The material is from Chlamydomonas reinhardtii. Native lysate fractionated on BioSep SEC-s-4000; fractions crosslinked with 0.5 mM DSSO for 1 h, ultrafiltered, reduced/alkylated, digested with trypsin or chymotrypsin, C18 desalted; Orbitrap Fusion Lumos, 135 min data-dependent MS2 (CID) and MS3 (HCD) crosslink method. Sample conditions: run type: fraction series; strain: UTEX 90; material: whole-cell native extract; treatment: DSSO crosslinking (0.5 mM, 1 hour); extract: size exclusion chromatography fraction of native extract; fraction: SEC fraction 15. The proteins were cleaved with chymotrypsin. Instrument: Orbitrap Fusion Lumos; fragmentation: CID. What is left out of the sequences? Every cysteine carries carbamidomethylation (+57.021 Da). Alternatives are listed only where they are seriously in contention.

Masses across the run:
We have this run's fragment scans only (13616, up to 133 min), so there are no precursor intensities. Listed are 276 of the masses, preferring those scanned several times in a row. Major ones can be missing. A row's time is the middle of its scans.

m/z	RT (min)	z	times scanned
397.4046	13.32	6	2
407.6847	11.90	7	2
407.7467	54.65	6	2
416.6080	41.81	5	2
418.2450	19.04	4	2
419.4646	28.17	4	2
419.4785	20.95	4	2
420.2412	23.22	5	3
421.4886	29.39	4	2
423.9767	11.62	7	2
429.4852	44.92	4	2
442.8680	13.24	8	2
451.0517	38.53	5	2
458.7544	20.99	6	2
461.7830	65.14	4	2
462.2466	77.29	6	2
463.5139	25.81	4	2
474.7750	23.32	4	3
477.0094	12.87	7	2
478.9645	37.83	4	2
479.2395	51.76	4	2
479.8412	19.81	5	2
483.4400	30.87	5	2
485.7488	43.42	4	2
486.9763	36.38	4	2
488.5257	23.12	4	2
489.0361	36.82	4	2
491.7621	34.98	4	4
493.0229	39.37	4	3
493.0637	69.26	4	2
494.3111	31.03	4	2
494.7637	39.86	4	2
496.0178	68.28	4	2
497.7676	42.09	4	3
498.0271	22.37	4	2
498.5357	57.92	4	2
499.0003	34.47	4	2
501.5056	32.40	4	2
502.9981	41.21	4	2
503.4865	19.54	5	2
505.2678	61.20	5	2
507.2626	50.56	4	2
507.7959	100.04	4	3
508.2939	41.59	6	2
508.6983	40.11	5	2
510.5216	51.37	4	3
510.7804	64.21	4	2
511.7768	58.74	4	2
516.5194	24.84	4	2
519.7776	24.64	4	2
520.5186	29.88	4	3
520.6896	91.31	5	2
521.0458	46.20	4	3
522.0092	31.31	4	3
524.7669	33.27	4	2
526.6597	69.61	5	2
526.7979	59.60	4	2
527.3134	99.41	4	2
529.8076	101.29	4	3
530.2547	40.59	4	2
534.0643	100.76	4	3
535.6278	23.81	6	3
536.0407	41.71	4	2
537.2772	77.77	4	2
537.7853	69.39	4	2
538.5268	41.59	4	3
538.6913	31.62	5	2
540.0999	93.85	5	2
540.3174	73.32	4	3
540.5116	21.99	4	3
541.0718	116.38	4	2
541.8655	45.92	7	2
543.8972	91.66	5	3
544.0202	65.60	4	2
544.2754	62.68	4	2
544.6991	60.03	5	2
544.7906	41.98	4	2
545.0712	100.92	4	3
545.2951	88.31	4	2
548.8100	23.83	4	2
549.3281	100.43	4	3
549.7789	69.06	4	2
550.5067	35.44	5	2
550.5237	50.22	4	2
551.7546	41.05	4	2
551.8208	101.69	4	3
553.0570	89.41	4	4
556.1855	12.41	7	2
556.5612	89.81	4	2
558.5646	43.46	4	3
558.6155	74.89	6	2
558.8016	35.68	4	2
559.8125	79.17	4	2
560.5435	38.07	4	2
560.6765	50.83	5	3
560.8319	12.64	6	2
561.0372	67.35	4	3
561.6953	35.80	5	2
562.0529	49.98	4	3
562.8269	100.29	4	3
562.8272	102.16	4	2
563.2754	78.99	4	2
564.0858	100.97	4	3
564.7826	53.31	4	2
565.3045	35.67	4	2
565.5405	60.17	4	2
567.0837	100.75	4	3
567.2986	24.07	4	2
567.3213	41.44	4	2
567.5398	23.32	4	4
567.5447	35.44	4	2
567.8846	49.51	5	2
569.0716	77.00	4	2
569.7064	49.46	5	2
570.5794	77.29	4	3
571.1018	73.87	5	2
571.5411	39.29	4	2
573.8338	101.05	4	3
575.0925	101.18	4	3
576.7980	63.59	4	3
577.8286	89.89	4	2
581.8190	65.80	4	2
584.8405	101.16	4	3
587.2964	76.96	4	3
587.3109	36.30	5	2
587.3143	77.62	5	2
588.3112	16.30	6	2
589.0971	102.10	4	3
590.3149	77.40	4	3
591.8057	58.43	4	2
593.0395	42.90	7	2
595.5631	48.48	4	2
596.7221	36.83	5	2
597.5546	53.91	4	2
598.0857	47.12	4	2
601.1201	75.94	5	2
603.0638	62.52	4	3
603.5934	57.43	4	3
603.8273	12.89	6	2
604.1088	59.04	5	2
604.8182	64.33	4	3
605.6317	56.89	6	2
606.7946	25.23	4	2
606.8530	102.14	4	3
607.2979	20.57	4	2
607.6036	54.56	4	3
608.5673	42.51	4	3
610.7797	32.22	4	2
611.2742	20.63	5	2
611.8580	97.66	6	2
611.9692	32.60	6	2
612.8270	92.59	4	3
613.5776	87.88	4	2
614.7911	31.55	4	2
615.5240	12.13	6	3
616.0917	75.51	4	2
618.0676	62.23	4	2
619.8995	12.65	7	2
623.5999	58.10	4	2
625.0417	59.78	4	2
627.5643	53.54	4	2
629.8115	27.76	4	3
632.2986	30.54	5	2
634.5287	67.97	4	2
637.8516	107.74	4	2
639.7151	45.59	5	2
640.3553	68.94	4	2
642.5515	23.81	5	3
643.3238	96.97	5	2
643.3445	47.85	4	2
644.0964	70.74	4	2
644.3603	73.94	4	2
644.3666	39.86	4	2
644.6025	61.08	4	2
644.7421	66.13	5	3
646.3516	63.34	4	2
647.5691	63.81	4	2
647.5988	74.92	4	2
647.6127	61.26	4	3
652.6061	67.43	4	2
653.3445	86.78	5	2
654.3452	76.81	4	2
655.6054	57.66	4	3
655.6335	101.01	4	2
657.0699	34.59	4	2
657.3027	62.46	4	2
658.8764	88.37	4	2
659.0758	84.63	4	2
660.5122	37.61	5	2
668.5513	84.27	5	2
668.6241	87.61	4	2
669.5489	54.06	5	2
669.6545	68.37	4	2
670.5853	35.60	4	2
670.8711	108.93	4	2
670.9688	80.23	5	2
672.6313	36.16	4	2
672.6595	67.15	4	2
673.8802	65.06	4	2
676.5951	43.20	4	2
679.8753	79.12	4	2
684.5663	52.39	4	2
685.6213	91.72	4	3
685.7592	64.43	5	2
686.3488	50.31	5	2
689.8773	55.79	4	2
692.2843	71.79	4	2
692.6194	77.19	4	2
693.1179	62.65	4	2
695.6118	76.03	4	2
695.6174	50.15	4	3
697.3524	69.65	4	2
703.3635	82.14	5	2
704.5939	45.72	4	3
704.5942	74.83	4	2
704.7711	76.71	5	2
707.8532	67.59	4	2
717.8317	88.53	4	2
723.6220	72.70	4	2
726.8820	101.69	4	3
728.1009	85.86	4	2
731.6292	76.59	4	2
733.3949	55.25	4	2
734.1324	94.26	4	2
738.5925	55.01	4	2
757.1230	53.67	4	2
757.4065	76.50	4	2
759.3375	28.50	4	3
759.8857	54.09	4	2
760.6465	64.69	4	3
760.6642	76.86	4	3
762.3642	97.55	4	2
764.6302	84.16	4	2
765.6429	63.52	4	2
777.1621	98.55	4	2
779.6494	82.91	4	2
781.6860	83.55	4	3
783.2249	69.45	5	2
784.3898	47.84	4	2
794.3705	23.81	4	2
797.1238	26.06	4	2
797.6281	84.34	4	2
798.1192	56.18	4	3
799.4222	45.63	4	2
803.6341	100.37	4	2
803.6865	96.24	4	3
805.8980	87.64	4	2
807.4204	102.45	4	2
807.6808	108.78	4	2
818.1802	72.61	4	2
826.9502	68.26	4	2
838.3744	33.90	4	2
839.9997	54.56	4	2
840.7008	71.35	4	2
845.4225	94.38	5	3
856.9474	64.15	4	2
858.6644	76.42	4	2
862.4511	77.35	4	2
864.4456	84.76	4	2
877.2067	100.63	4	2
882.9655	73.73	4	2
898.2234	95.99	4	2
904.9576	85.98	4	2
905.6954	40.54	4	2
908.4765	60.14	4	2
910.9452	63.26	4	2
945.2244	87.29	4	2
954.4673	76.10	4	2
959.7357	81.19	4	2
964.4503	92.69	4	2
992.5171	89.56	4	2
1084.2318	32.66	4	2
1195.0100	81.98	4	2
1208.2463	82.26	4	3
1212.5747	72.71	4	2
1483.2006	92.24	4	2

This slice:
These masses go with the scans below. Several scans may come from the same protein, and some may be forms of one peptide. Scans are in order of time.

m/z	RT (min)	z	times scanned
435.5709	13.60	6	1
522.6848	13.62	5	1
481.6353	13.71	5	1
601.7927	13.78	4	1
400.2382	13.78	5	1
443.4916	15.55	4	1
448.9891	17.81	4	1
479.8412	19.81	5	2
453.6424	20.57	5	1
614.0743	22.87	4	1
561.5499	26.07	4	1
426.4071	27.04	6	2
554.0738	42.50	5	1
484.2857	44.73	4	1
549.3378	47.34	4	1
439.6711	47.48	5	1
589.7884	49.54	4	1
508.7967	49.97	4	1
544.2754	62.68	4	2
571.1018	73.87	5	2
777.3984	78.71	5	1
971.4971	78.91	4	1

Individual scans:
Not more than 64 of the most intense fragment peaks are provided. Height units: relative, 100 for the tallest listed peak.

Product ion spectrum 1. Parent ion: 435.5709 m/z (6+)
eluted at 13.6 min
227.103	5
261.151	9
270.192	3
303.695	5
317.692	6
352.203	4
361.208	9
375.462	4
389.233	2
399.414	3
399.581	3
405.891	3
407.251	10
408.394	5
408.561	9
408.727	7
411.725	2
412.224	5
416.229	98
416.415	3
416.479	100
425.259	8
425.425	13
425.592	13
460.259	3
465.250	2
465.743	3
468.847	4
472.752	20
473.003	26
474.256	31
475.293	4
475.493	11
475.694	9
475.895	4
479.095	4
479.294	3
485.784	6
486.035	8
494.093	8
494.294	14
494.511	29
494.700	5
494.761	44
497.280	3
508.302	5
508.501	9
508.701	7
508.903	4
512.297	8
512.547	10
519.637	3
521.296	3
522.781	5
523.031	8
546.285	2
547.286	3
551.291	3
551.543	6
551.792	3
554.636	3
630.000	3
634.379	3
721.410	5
Top candidate: RLHNLSPEPGSRRDEKRKGRGY - high, 90%
Protein: Large ribosomal subunit protein uL15/eL18 domain-containing protein (CHLRE_14g612450v5, A0A2K3CXF2)
Interpreted peaks:
mz,ion
497.280,y8++
554.636,y14+++
630.000,y16+++
270.192,b2
407.251,b3
521.296,b4
261.151,b4++
634.379,b5
317.692,b5++
721.410,b6
361.208,b6++
474.256,b8++
522.781,b9++
551.291,b10++
546.285,y9-NH3++
352.203,b6-H2O++
465.250,b8-H2O++
465.743,b8-NH3++
551.792,b10++ iso1

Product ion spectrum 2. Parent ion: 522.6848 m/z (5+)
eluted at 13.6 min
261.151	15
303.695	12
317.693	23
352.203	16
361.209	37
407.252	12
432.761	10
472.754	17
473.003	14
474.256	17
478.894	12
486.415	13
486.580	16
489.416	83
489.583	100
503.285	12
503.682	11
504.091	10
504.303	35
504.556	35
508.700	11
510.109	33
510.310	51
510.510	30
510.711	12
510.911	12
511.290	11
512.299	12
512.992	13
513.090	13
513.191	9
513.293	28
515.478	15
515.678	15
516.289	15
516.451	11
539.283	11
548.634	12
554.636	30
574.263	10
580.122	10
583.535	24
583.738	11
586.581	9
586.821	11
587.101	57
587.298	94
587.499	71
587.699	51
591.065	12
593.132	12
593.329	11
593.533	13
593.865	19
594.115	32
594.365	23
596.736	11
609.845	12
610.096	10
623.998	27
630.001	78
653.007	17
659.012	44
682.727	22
Top candidate: RLHNLSPEPGSRRDEKRKGRGY at M+1 - moderate, 80%
Protein: Large ribosomal subunit protein uL15/eL18 domain-containing protein (CHLRE_14g612450v5, A0A2K3CXF2), if the peptide is right
Interpreted peaks:
mz,ion
432.761,y7++
554.636,y14+++
630.001,y16+++
659.012,y17+++
407.252,b3
261.151,b4++
317.693,b5++
361.209,b6++
474.256,b8++
539.283,b14+++
352.203,b6-H2O++

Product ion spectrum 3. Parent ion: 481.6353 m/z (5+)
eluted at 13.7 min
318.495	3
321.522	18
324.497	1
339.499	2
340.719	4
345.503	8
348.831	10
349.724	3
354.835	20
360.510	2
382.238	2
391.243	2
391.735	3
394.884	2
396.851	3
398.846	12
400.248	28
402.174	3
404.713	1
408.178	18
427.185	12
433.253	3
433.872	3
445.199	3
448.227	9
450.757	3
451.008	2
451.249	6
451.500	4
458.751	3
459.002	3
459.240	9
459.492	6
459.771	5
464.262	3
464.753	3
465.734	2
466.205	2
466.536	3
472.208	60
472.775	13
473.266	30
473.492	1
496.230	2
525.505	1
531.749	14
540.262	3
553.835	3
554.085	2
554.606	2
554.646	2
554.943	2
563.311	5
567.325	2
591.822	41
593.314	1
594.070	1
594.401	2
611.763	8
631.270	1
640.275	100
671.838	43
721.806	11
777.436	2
Top candidate: HNQKHVCSACGYPAARKRTY - high, 90%
Protein: Ribosomal protein L37 (CHLRE_10g430400v5, A8IBG1)
Interpreted peaks:
mz,ion
567.325,y4
433.253,y7++
321.522,y8+++
563.311,y9++
591.822,y10++
394.884,y10+++
671.838,y11++
448.227,y11+++
496.230,b8++
531.749,b9++
354.835,b9+++
611.763,b10++
408.178,b10+++
640.275,b11++
427.185,b11+++
721.806,b12++
777.436,y6-NH3
472.775,y8-H2O++
473.266,y8-NH3++
631.270,b11-H2O++

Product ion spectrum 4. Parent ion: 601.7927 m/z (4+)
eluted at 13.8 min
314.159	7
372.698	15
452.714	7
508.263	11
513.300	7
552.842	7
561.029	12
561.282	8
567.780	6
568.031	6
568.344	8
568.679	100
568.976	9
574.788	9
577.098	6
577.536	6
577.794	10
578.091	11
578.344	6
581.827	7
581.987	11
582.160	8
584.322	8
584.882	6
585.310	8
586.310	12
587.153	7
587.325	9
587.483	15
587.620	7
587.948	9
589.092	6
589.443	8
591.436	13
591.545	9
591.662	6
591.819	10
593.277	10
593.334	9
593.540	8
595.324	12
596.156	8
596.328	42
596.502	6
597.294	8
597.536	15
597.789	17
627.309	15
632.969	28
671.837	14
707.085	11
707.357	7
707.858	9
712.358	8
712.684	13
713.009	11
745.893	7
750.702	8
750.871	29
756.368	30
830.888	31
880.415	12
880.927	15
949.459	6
Top candidate: HNQKHVCSACGYPAARKRTY - high, 90%
Protein: Ribosomal protein L37 (CHLRE_10g430400v5, A8IBG1)
Interpreted peaks:
mz,ion
591.819,y10++
671.837,y11++
707.357,y12++
750.871,y13++
830.888,y14++
880.415,y15++
632.969,y16+++
756.368,y19+++
508.263,b4
372.698,b6++
452.714,b7++
627.309,b5-H2O
314.159,b5-H2O++
597.294,precursor-H2O++++
597.536,precursor-NH3++++
597.789,precursor-NH3++++ iso1
707.858,y12++ iso1

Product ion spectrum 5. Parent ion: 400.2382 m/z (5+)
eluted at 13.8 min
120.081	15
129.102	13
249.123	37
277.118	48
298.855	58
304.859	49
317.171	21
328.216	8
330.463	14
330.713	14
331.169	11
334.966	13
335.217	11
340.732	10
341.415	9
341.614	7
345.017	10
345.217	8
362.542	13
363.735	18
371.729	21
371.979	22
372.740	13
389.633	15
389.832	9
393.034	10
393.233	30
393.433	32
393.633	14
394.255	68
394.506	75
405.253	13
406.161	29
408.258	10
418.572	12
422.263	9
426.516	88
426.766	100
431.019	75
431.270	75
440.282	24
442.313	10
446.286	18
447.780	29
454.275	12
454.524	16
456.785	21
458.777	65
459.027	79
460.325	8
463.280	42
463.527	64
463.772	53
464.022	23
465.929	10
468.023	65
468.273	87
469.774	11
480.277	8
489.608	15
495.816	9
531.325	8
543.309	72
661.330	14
Top candidate: FEERVPKAKPAAAAAGKKK - very high, 99%
Protein: Large ribosomal subunit protein uL15/eL18 domain-containing protein (CHLRE_14g612450v5, A0A2K3CXF2)
Interpreted peaks:
mz,ion
460.325,y4
372.740,y8++
408.258,y9++
456.785,y10++
304.859,y10+++
446.286,y14+++
345.017,y17^5
277.118,b2
406.161,b3
661.330,b5
331.169,b5++
543.309,b9++
362.542,b9+++
418.572,b11+++
465.929,b13+++
489.608,b14+++
129.102,y1-H2O
442.313,y4-H2O
249.123,a2
120.081,imm. F
345.217,y17^5 iso1

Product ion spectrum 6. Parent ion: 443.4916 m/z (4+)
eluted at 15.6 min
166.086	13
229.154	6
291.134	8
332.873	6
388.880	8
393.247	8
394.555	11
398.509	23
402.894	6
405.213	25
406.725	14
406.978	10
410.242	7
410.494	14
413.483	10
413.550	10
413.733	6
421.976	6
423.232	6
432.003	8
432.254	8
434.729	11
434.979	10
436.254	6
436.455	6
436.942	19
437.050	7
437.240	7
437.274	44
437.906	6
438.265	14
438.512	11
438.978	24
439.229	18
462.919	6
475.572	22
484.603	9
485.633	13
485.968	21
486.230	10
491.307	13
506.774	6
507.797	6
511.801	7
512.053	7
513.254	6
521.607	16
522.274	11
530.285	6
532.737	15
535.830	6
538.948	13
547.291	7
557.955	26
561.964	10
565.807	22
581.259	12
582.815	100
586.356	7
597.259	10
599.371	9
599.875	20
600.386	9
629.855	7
Top candidate: GNRGQKARSGPSVRPGF - high, 90%
Protein: Large ribosomal subunit protein uL15/eL18 domain-containing protein (CHLRE_14g612450v5, A0A2K3CXF2)
Interpreted peaks:
mz,ion
166.086,y1
530.285,y10++
565.807,y11++
629.855,y12++
513.254,b5
506.774,b10++
484.603,b14+++

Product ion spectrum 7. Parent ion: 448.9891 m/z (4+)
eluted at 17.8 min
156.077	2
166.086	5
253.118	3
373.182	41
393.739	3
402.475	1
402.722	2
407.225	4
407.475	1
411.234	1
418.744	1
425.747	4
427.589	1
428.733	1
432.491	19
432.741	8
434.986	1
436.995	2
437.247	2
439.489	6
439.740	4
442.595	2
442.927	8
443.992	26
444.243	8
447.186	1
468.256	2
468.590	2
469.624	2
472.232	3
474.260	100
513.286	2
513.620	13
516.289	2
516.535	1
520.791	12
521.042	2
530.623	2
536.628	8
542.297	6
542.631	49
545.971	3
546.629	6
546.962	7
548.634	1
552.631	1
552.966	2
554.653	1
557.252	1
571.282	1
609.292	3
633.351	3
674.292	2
Top candidate: no reliable match

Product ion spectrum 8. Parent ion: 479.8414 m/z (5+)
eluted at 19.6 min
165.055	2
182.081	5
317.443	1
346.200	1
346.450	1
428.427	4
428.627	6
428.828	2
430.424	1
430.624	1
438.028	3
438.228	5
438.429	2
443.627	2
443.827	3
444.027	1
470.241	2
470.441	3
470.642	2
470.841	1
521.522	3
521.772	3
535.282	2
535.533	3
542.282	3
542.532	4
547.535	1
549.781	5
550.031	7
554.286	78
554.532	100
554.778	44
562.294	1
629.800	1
Top candidate: RIVISRRRNDDEDAKEEMY - low, 60%
Protein: Large ribosomal subunit protein eL31 (RPL31, P45841), if the peptide is right
Interpreted peaks:
mz,ion
182.081,y1

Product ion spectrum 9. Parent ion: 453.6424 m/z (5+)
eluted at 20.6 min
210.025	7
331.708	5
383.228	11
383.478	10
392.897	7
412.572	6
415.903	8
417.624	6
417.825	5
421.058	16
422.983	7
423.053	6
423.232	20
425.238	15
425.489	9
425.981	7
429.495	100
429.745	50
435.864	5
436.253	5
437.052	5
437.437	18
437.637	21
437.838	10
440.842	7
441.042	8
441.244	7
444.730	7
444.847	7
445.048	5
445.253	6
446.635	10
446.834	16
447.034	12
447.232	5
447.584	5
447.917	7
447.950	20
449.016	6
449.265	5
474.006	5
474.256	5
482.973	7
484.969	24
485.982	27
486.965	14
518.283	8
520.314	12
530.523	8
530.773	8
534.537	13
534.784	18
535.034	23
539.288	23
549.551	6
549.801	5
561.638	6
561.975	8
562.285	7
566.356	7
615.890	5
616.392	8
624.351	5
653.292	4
Top candidate: unidentified

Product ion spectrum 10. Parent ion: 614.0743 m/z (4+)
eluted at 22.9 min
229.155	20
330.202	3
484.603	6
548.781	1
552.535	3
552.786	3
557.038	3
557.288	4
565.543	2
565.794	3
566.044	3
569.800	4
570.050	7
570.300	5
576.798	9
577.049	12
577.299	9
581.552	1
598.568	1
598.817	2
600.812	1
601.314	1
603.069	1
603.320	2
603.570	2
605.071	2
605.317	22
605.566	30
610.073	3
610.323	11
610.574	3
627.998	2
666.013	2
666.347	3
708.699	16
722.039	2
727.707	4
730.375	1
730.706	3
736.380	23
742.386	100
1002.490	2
Top candidate: GNRGQKARSGPSVRPGFEGGQTPL - high, 90%
Protein: Large ribosomal subunit protein uL15/eL18 domain-containing protein (CHLRE_14g612450v5, A0A2K3CXF2)
Interpreted peaks:
mz,ion
229.155,y2
330.202,y3
1002.490,y10
598.817,b12++
484.603,b14+++
627.998,b18+++
666.013,b20+++
708.699,b21+++
742.386,b22+++
666.347,b20+++ iso1

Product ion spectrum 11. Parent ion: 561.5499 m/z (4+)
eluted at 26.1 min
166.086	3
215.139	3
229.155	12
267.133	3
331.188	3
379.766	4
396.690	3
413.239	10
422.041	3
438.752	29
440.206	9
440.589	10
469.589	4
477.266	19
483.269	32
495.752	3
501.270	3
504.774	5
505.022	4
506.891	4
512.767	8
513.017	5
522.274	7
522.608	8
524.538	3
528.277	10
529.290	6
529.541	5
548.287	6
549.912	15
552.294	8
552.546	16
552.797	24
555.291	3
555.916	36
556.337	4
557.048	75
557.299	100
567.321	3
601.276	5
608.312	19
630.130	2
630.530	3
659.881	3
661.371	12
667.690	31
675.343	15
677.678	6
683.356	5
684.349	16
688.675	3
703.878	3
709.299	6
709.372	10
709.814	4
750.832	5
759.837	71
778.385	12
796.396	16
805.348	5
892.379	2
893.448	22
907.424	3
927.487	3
Top candidate: ELPRGAGDEGKKESKIERLM - high, 90%
Protein: DEK-C domain-containing protein (CHLRE_12g513150v5, A8JH97)
Interpreted peaks:
mz,ion
548.287,y4
661.371,y5
331.188,y5++
438.752,y7++
567.321,y9++
659.881,y11++
483.269,y12+++
667.690,y18+++
529.290,y19++++
796.396,b8
684.349,b13++
528.277,b15+++
778.385,b8-H2O
907.424,b9-H2O
675.343,b13-H2O++
215.139,a2
557.048,precursor-H2O++++
557.299,precursor-NH3++++
529.541,y19++++ iso1

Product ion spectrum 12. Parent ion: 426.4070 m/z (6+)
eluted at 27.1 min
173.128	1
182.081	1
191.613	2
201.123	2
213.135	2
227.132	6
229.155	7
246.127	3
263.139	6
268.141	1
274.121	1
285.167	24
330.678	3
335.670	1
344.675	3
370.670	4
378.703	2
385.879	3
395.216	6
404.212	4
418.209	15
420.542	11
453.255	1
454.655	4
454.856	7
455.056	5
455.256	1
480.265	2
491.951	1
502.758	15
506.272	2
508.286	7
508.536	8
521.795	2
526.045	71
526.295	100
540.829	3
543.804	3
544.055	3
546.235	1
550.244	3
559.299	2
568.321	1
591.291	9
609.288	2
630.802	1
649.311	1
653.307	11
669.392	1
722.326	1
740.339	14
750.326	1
Top candidate: RQPAALKEGEVGPM(+15.99)RRPVLAKSF - low, 60%
Protein: Uncharacterized protein (CHLRE_07g352000v5, A0A2K3DLE7), if the peptide is right
Interpreted peaks:
mz,ion
491.951,y13+++
285.167,b2
191.613,b3++
453.255,b4
227.132,b4++
268.141,b2-NH3

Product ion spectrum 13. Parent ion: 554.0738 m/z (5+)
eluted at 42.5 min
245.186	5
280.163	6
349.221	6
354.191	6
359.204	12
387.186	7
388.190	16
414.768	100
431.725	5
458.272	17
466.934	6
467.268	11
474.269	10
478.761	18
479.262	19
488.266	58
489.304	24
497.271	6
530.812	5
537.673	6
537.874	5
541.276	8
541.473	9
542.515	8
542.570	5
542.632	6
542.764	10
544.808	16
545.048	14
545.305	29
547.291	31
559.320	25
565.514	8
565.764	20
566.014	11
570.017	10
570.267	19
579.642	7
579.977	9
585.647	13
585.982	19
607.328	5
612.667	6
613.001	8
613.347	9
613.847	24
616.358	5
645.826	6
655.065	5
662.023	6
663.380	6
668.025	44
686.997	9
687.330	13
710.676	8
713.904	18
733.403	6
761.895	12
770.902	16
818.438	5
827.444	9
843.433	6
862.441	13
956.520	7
Top candidate: unassigned

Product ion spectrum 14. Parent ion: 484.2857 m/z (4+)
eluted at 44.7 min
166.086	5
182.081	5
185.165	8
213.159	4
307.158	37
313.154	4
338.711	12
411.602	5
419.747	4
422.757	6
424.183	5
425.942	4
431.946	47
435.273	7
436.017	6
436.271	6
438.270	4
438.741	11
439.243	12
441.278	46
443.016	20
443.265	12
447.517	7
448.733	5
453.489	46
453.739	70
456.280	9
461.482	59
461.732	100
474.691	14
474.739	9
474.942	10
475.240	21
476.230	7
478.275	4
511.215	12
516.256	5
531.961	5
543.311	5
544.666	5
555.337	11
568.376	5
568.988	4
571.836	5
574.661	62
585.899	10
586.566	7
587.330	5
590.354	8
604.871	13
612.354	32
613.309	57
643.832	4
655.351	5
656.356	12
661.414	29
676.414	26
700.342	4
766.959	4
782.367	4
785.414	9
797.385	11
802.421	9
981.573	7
Top candidate: VIKPGKGTKLGEIPNVHF - very high, 99%
Protein: DEK-C domain-containing protein (CHLRE_12g513150v5, A8JH97)
Interpreted peaks:
mz,ion
166.086,y1
516.256,y4
613.309,y5
307.158,y5++
656.356,y12++
531.961,y15+++
574.661,y16+++
612.354,y17+++
213.159,b2
604.871,b12++
661.414,b13++
441.278,b13+++
766.959,b15++
544.666,b16+++
590.354,b17+++
185.165,a2

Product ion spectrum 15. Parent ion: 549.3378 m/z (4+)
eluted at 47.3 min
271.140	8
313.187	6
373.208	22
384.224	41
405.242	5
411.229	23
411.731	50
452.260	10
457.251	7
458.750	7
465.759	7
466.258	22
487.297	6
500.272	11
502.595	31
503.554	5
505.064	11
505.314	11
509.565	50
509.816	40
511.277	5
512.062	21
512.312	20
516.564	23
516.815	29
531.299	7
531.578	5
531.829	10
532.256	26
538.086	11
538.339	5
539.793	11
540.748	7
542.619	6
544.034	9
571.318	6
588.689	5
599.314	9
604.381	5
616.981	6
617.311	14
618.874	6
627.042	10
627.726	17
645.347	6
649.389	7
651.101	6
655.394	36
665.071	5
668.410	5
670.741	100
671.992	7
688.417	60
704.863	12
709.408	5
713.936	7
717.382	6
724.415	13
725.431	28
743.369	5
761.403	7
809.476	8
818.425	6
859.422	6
Top candidate: ALEAVRKGALAVGVKGKDTVVL - high, 90%
Protein: Proteasome subunit alpha type (CHLRE_01g030850v5, A8HQI6)
Interpreted peaks:
mz,ion
713.936,y15++
627.726,y19+++
670.741,y20+++
531.578,y21++++
505.314,b10++
618.874,b13++
668.410,b14++
588.689,b18+++
655.394,b20+++
688.417,b21+++
531.829,b11-H2O++
313.187,int(GALA)

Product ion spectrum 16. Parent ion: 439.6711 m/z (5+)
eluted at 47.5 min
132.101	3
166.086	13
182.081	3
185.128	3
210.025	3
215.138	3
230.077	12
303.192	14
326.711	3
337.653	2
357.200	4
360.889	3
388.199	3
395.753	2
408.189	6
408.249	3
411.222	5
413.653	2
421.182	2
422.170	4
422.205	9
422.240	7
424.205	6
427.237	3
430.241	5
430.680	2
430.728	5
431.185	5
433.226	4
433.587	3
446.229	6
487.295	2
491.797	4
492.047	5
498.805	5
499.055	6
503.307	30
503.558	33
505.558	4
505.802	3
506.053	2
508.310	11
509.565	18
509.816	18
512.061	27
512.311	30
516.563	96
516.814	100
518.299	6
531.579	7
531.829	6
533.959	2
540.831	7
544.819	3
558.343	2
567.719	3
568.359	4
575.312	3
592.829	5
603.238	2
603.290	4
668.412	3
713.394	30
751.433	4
Top candidate: ALEAVRKGALAVGVKGKDTVVL - low, 60%
Protein: Proteasome subunit alpha type (CHLRE_01g030850v5, A8HQI6), if the peptide is right
Interpreted peaks:
mz,ion
132.101,y1
508.310,y10++
185.128,b2
540.831,b11++
360.889,b11+++
668.412,b14++
531.829,b11-H2O++

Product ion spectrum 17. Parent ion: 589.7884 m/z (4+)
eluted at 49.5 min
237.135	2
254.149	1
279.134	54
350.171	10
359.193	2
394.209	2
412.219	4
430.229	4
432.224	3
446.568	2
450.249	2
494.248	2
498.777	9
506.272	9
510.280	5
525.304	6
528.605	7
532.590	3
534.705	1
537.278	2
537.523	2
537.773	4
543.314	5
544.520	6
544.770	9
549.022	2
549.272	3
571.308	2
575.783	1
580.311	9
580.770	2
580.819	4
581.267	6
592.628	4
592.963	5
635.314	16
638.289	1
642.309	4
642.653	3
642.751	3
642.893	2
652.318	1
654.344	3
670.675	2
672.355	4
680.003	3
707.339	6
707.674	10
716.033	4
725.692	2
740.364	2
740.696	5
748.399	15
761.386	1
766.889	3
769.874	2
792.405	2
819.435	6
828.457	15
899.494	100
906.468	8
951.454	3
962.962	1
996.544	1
Top candidate: HVTQDGWTKVRGDDISELHY - high, 90%
Protein: Proteasome subunit beta (CHLRE_10g461950v5, A8I1A7)
Interpreted peaks:
mz,ion
432.224,y3
761.386,y6
652.318,y11++
766.889,y13++
592.628,y15+++
707.339,y18+++
740.364,y19+++
237.135,b2
581.267,b5
638.289,b6
494.248,b13+++
532.590,b14+++
962.962,b17++
642.309,b17+++
680.003,b18+++
725.692,b19+++
592.963,y15+++ iso1
707.674,y18+++ iso1

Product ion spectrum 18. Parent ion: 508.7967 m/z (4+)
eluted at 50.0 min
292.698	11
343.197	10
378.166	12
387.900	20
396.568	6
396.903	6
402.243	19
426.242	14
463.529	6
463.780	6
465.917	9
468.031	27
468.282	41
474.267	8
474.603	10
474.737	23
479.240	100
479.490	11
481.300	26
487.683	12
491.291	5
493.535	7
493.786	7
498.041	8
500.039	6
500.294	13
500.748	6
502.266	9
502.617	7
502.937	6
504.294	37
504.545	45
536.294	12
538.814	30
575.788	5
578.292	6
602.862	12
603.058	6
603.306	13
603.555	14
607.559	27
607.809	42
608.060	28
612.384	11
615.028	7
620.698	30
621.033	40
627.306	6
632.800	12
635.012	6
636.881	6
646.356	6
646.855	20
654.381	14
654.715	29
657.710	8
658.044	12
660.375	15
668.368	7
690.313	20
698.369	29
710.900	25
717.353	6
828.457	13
Top candidate: ATARLVTDKDLQLIRRY - high, 90%
Protein: V-type proton ATPase subunit H (CHLRE_01g027800v5, A8HQ97)
Interpreted peaks:
mz,ion
481.300,y7++
538.814,y8++
602.862,y9++
402.243,y9+++
660.375,y10++
710.900,y11++
474.267,y11+++
620.698,y15+++
654.381,y16+++
612.384,b6
828.457,b8
536.294,b10++
504.294,precursor-H2O++++
504.545,precursor-NH3++++
474.603,y11+++ iso1
621.033,y15+++ iso1
654.715,y16+++ iso1

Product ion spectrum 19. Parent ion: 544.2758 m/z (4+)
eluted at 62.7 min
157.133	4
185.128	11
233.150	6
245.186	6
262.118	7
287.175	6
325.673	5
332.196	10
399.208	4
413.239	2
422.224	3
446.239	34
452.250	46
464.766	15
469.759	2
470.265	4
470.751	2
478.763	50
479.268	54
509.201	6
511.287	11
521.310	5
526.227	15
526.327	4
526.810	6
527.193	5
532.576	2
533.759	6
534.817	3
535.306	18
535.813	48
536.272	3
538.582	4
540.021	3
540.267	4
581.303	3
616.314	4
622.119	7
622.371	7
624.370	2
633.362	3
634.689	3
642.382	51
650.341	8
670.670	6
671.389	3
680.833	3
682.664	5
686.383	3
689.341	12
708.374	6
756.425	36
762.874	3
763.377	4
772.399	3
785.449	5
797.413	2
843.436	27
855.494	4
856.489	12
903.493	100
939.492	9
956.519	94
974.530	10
Top candidate: KGERIASSGAGFSEFPHLHF - high, 90%
Protein: M23ase beta-sheet core domain-containing protein (CHLRE_01g025750v5, A0A2K3E6D8)
Interpreted peaks:
mz,ion
650.341,y5
325.673,y5++
797.413,y6
399.208,y6++
682.664,y19+++
581.303,b12++
689.341,b14++
762.874,b15++
939.492,b10-H2O
680.833,b14-NH3++
540.021,precursor-NH3++++
540.267,precursor-NH3++++ iso1
763.377,b15++ iso1

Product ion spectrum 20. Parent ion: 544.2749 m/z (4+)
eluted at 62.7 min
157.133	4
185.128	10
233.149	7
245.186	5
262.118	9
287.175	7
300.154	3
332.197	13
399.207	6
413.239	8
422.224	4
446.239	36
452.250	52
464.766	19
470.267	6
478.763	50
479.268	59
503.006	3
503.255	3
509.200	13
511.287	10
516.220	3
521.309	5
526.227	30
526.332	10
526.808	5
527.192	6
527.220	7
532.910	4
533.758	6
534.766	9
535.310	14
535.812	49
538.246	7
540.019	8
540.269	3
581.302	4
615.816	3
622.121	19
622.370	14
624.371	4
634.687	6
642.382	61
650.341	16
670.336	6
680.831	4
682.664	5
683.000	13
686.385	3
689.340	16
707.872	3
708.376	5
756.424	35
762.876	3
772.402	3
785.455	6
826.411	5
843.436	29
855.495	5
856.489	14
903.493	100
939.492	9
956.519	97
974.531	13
Same precursor as scan 19 and at about the same time. Recurring here: that scan's b12++, b14++, b15++, y5, y6++ and y19+++.
Top candidate: KGERIASSGAGFSEFPHLHF - high, 90%
Protein: M23ase beta-sheet core domain-containing protein (CHLRE_01g025750v5, A0A2K3E6D8)
Interpreted peaks:
mz,ion
650.341,y5
399.207,y6++
682.664,y19+++
581.302,b12++
689.340,b14++
762.876,b15++
670.336,b19+++
939.492,b10-H2O
615.816,b13-H2O++
680.831,b14-NH3++
287.175,a3
540.019,precursor-NH3++++
540.269,precursor-NH3++++ iso1

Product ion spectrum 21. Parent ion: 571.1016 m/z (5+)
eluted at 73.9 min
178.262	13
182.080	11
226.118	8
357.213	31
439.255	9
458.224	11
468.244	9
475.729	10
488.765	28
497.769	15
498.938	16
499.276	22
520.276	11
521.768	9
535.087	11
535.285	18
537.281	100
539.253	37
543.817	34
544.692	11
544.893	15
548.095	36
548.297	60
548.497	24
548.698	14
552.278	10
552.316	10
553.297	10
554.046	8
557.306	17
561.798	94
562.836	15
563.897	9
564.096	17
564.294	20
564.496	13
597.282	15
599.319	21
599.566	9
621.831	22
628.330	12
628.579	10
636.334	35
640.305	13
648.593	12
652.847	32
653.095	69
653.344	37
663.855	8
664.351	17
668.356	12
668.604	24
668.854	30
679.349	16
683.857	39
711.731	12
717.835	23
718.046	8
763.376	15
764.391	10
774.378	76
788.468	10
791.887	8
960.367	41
Top candidate: DKVDELTKALEDKGVRVVTDTRSNY - high, 90%
Protein: proline--tRNA ligase (CHLRE_10g429100v5, A0A2K3D9Q8)
Interpreted peaks:
mz,ion
182.080,y1
539.253,y4
640.305,y5
683.857,y12++
498.938,y13+++
537.281,y14+++
718.046,y19+++
548.095,y24^5
458.224,b4
557.306,b10++
621.831,b11++
679.349,b12++
226.118,b2-H2O
499.276,y13+++ iso1
548.297,y24^5 iso1
548.497,y24^5 iso2
548.698,y24^5 iso3

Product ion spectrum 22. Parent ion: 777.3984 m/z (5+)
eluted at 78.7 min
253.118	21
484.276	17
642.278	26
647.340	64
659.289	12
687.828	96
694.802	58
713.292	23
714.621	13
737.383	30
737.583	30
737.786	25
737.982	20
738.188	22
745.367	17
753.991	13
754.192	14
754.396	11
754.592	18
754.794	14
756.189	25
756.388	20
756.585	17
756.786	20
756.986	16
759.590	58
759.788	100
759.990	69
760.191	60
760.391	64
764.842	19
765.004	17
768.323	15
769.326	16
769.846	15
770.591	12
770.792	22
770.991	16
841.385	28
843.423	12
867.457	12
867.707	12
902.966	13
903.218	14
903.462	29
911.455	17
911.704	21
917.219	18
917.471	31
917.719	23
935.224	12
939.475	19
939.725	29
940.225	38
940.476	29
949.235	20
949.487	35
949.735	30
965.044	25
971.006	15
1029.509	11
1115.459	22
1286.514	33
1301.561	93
Top candidate: KLLSDEEVDALVKEIEEEKAAAEAAKRGGQQAGGSGQA - low, 60%
Protein: Proteasome subunit alpha type (CHLRE_01g030850v5, A8HQI6), if the peptide is right
Interpreted peaks:
mz,ion
843.423,y19++
1029.509,b9
971.006,b17++

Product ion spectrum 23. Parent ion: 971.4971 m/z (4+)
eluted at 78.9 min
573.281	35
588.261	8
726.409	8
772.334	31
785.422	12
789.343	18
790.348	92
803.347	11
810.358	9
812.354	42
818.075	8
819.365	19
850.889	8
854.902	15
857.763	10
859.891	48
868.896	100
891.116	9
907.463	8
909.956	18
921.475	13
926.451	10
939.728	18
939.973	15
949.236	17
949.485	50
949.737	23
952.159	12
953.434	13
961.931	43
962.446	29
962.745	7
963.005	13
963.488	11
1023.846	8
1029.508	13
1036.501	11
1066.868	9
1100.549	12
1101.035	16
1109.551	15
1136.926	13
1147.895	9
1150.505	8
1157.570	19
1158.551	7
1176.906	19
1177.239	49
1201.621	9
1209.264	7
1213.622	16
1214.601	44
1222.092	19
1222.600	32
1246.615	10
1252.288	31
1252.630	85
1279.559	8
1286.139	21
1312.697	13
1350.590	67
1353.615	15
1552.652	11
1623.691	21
Top candidate: KLLSDEEVDALVKEIEEEKAAAEAAKRGGQQAGGSGQA - high, 90%
Protein: Proteasome subunit alpha type (CHLRE_01g030850v5, A8HQI6)
Interpreted peaks:
mz,ion
907.463,y20++
1036.501,y22++
1101.035,y23++
1157.570,y24++
1222.092,y25++
1286.139,y26++
857.763,y26+++
952.159,y29+++
1109.551,y33+++
1147.895,y34+++
1176.906,y35+++
1214.601,y36+++
1252.288,y37+++
1029.508,b9
1100.549,b10
1213.622,b11
1312.697,b12
785.422,b14++
1177.239,y35+++ iso1
1222.600,y25++ iso1
1252.630,y37+++ iso1

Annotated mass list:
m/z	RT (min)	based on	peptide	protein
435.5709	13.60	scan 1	RLHNLSPEPGSRRDEKRKGRGY	Large ribosomal subunit protein uL15/eL18 domain-containing protein (A0A2K3CXF2)
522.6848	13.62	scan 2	RLHNLSPEPGSRRDEKRKGRGY at M+1 (uncertain)	Large ribosomal subunit protein uL15/eL18 domain-containing protein (A0A2K3CXF2), if the peptide is right
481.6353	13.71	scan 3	HNQKHVCSACGYPAARKRTY	Ribosomal protein L37 (A8IBG1)
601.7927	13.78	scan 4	HNQKHVCSACGYPAARKRTY	Ribosomal protein L37 (A8IBG1)
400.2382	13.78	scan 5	FEERVPKAKPAAAAAGKKK	Large ribosomal subunit protein uL15/eL18 domain-containing protein (A0A2K3CXF2)
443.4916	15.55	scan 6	GNRGQKARSGPSVRPGF	Large ribosomal subunit protein uL15/eL18 domain-containing protein (A0A2K3CXF2)
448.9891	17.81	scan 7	no label	-
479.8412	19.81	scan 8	RIVISRRRNDDEDAKEEMY (uncertain)	RPL31, if the peptide is right
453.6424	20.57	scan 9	no label	-
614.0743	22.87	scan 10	GNRGQKARSGPSVRPGFEGGQTPL	Large ribosomal subunit protein uL15/eL18 domain-containing protein (A0A2K3CXF2)
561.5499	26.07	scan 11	ELPRGAGDEGKKESKIERLM	DEK-C domain-containing protein (A8JH97)
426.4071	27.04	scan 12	RQPAALKEGEVGPM(+15.99)RRPVLAKSF (uncertain)	Uncharacterized protein (A0A2K3DLE7), if the peptide is right
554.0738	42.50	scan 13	no label	-
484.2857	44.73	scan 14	VIKPGKGTKLGEIPNVHF	DEK-C domain-containing protein (A8JH97)
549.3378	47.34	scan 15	ALEAVRKGALAVGVKGKDTVVL	Proteasome subunit alpha type (A8HQI6)
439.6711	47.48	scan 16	ALEAVRKGALAVGVKGKDTVVL (uncertain)	Proteasome subunit alpha type (A8HQI6), if the peptide is right
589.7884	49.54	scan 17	HVTQDGWTKVRGDDISELHY	Proteasome subunit beta (A8I1A7)
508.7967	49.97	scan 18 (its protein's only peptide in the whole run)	ATARLVTDKDLQLIRRY	V-type proton ATPase subunit H (A8HQ97) (rests on one peptide)
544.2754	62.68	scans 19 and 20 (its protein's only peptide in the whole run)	KGERIASSGAGFSEFPHLHF	M23ase beta-sheet core domain-containing protein (A0A2K3E6D8) (rests on one peptide)
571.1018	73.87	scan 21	DKVDELTKALEDKGVRVVTDTRSNY	proline--tRNA ligase (A0A2K3D9Q8)
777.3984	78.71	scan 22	KLLSDEEVDALVKEIEEEKAAAEAAKRGGQQAGGSGQA (uncertain)	Proteasome subunit alpha type (A8HQI6), if the peptide is right
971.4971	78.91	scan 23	KLLSDEEVDALVKEIEEEKAAAEAAKRGGQQAGGSGQA	Proteasome subunit alpha type (A8HQI6)

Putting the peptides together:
- Scans 1, 5, 6 and 10: 4 peptides of Large ribosomal subunit protein uL15/eL18 domain-containing protein (CHLRE_14g612450v5, A0A2K3CXF2). These scans cover residues 33-54, 65-88 and 228-246 of its 246 residues. Scan 2 may belong here too.
- Scans 11 and 14: 2 peptides of DEK-C domain-containing protein (CHLRE_12g513150v5, A8JH97). These scans cover residues 69-86 and 159-178 of its 484 residues.
- Scans 15 and 23: 2 peptides of Proteasome subunit alpha type (CHLRE_01g030850v5, A8HQI6). These scans cover residues 24-45 and 217-254 of its 254 residues. Scans 16 and 22 may belong here too.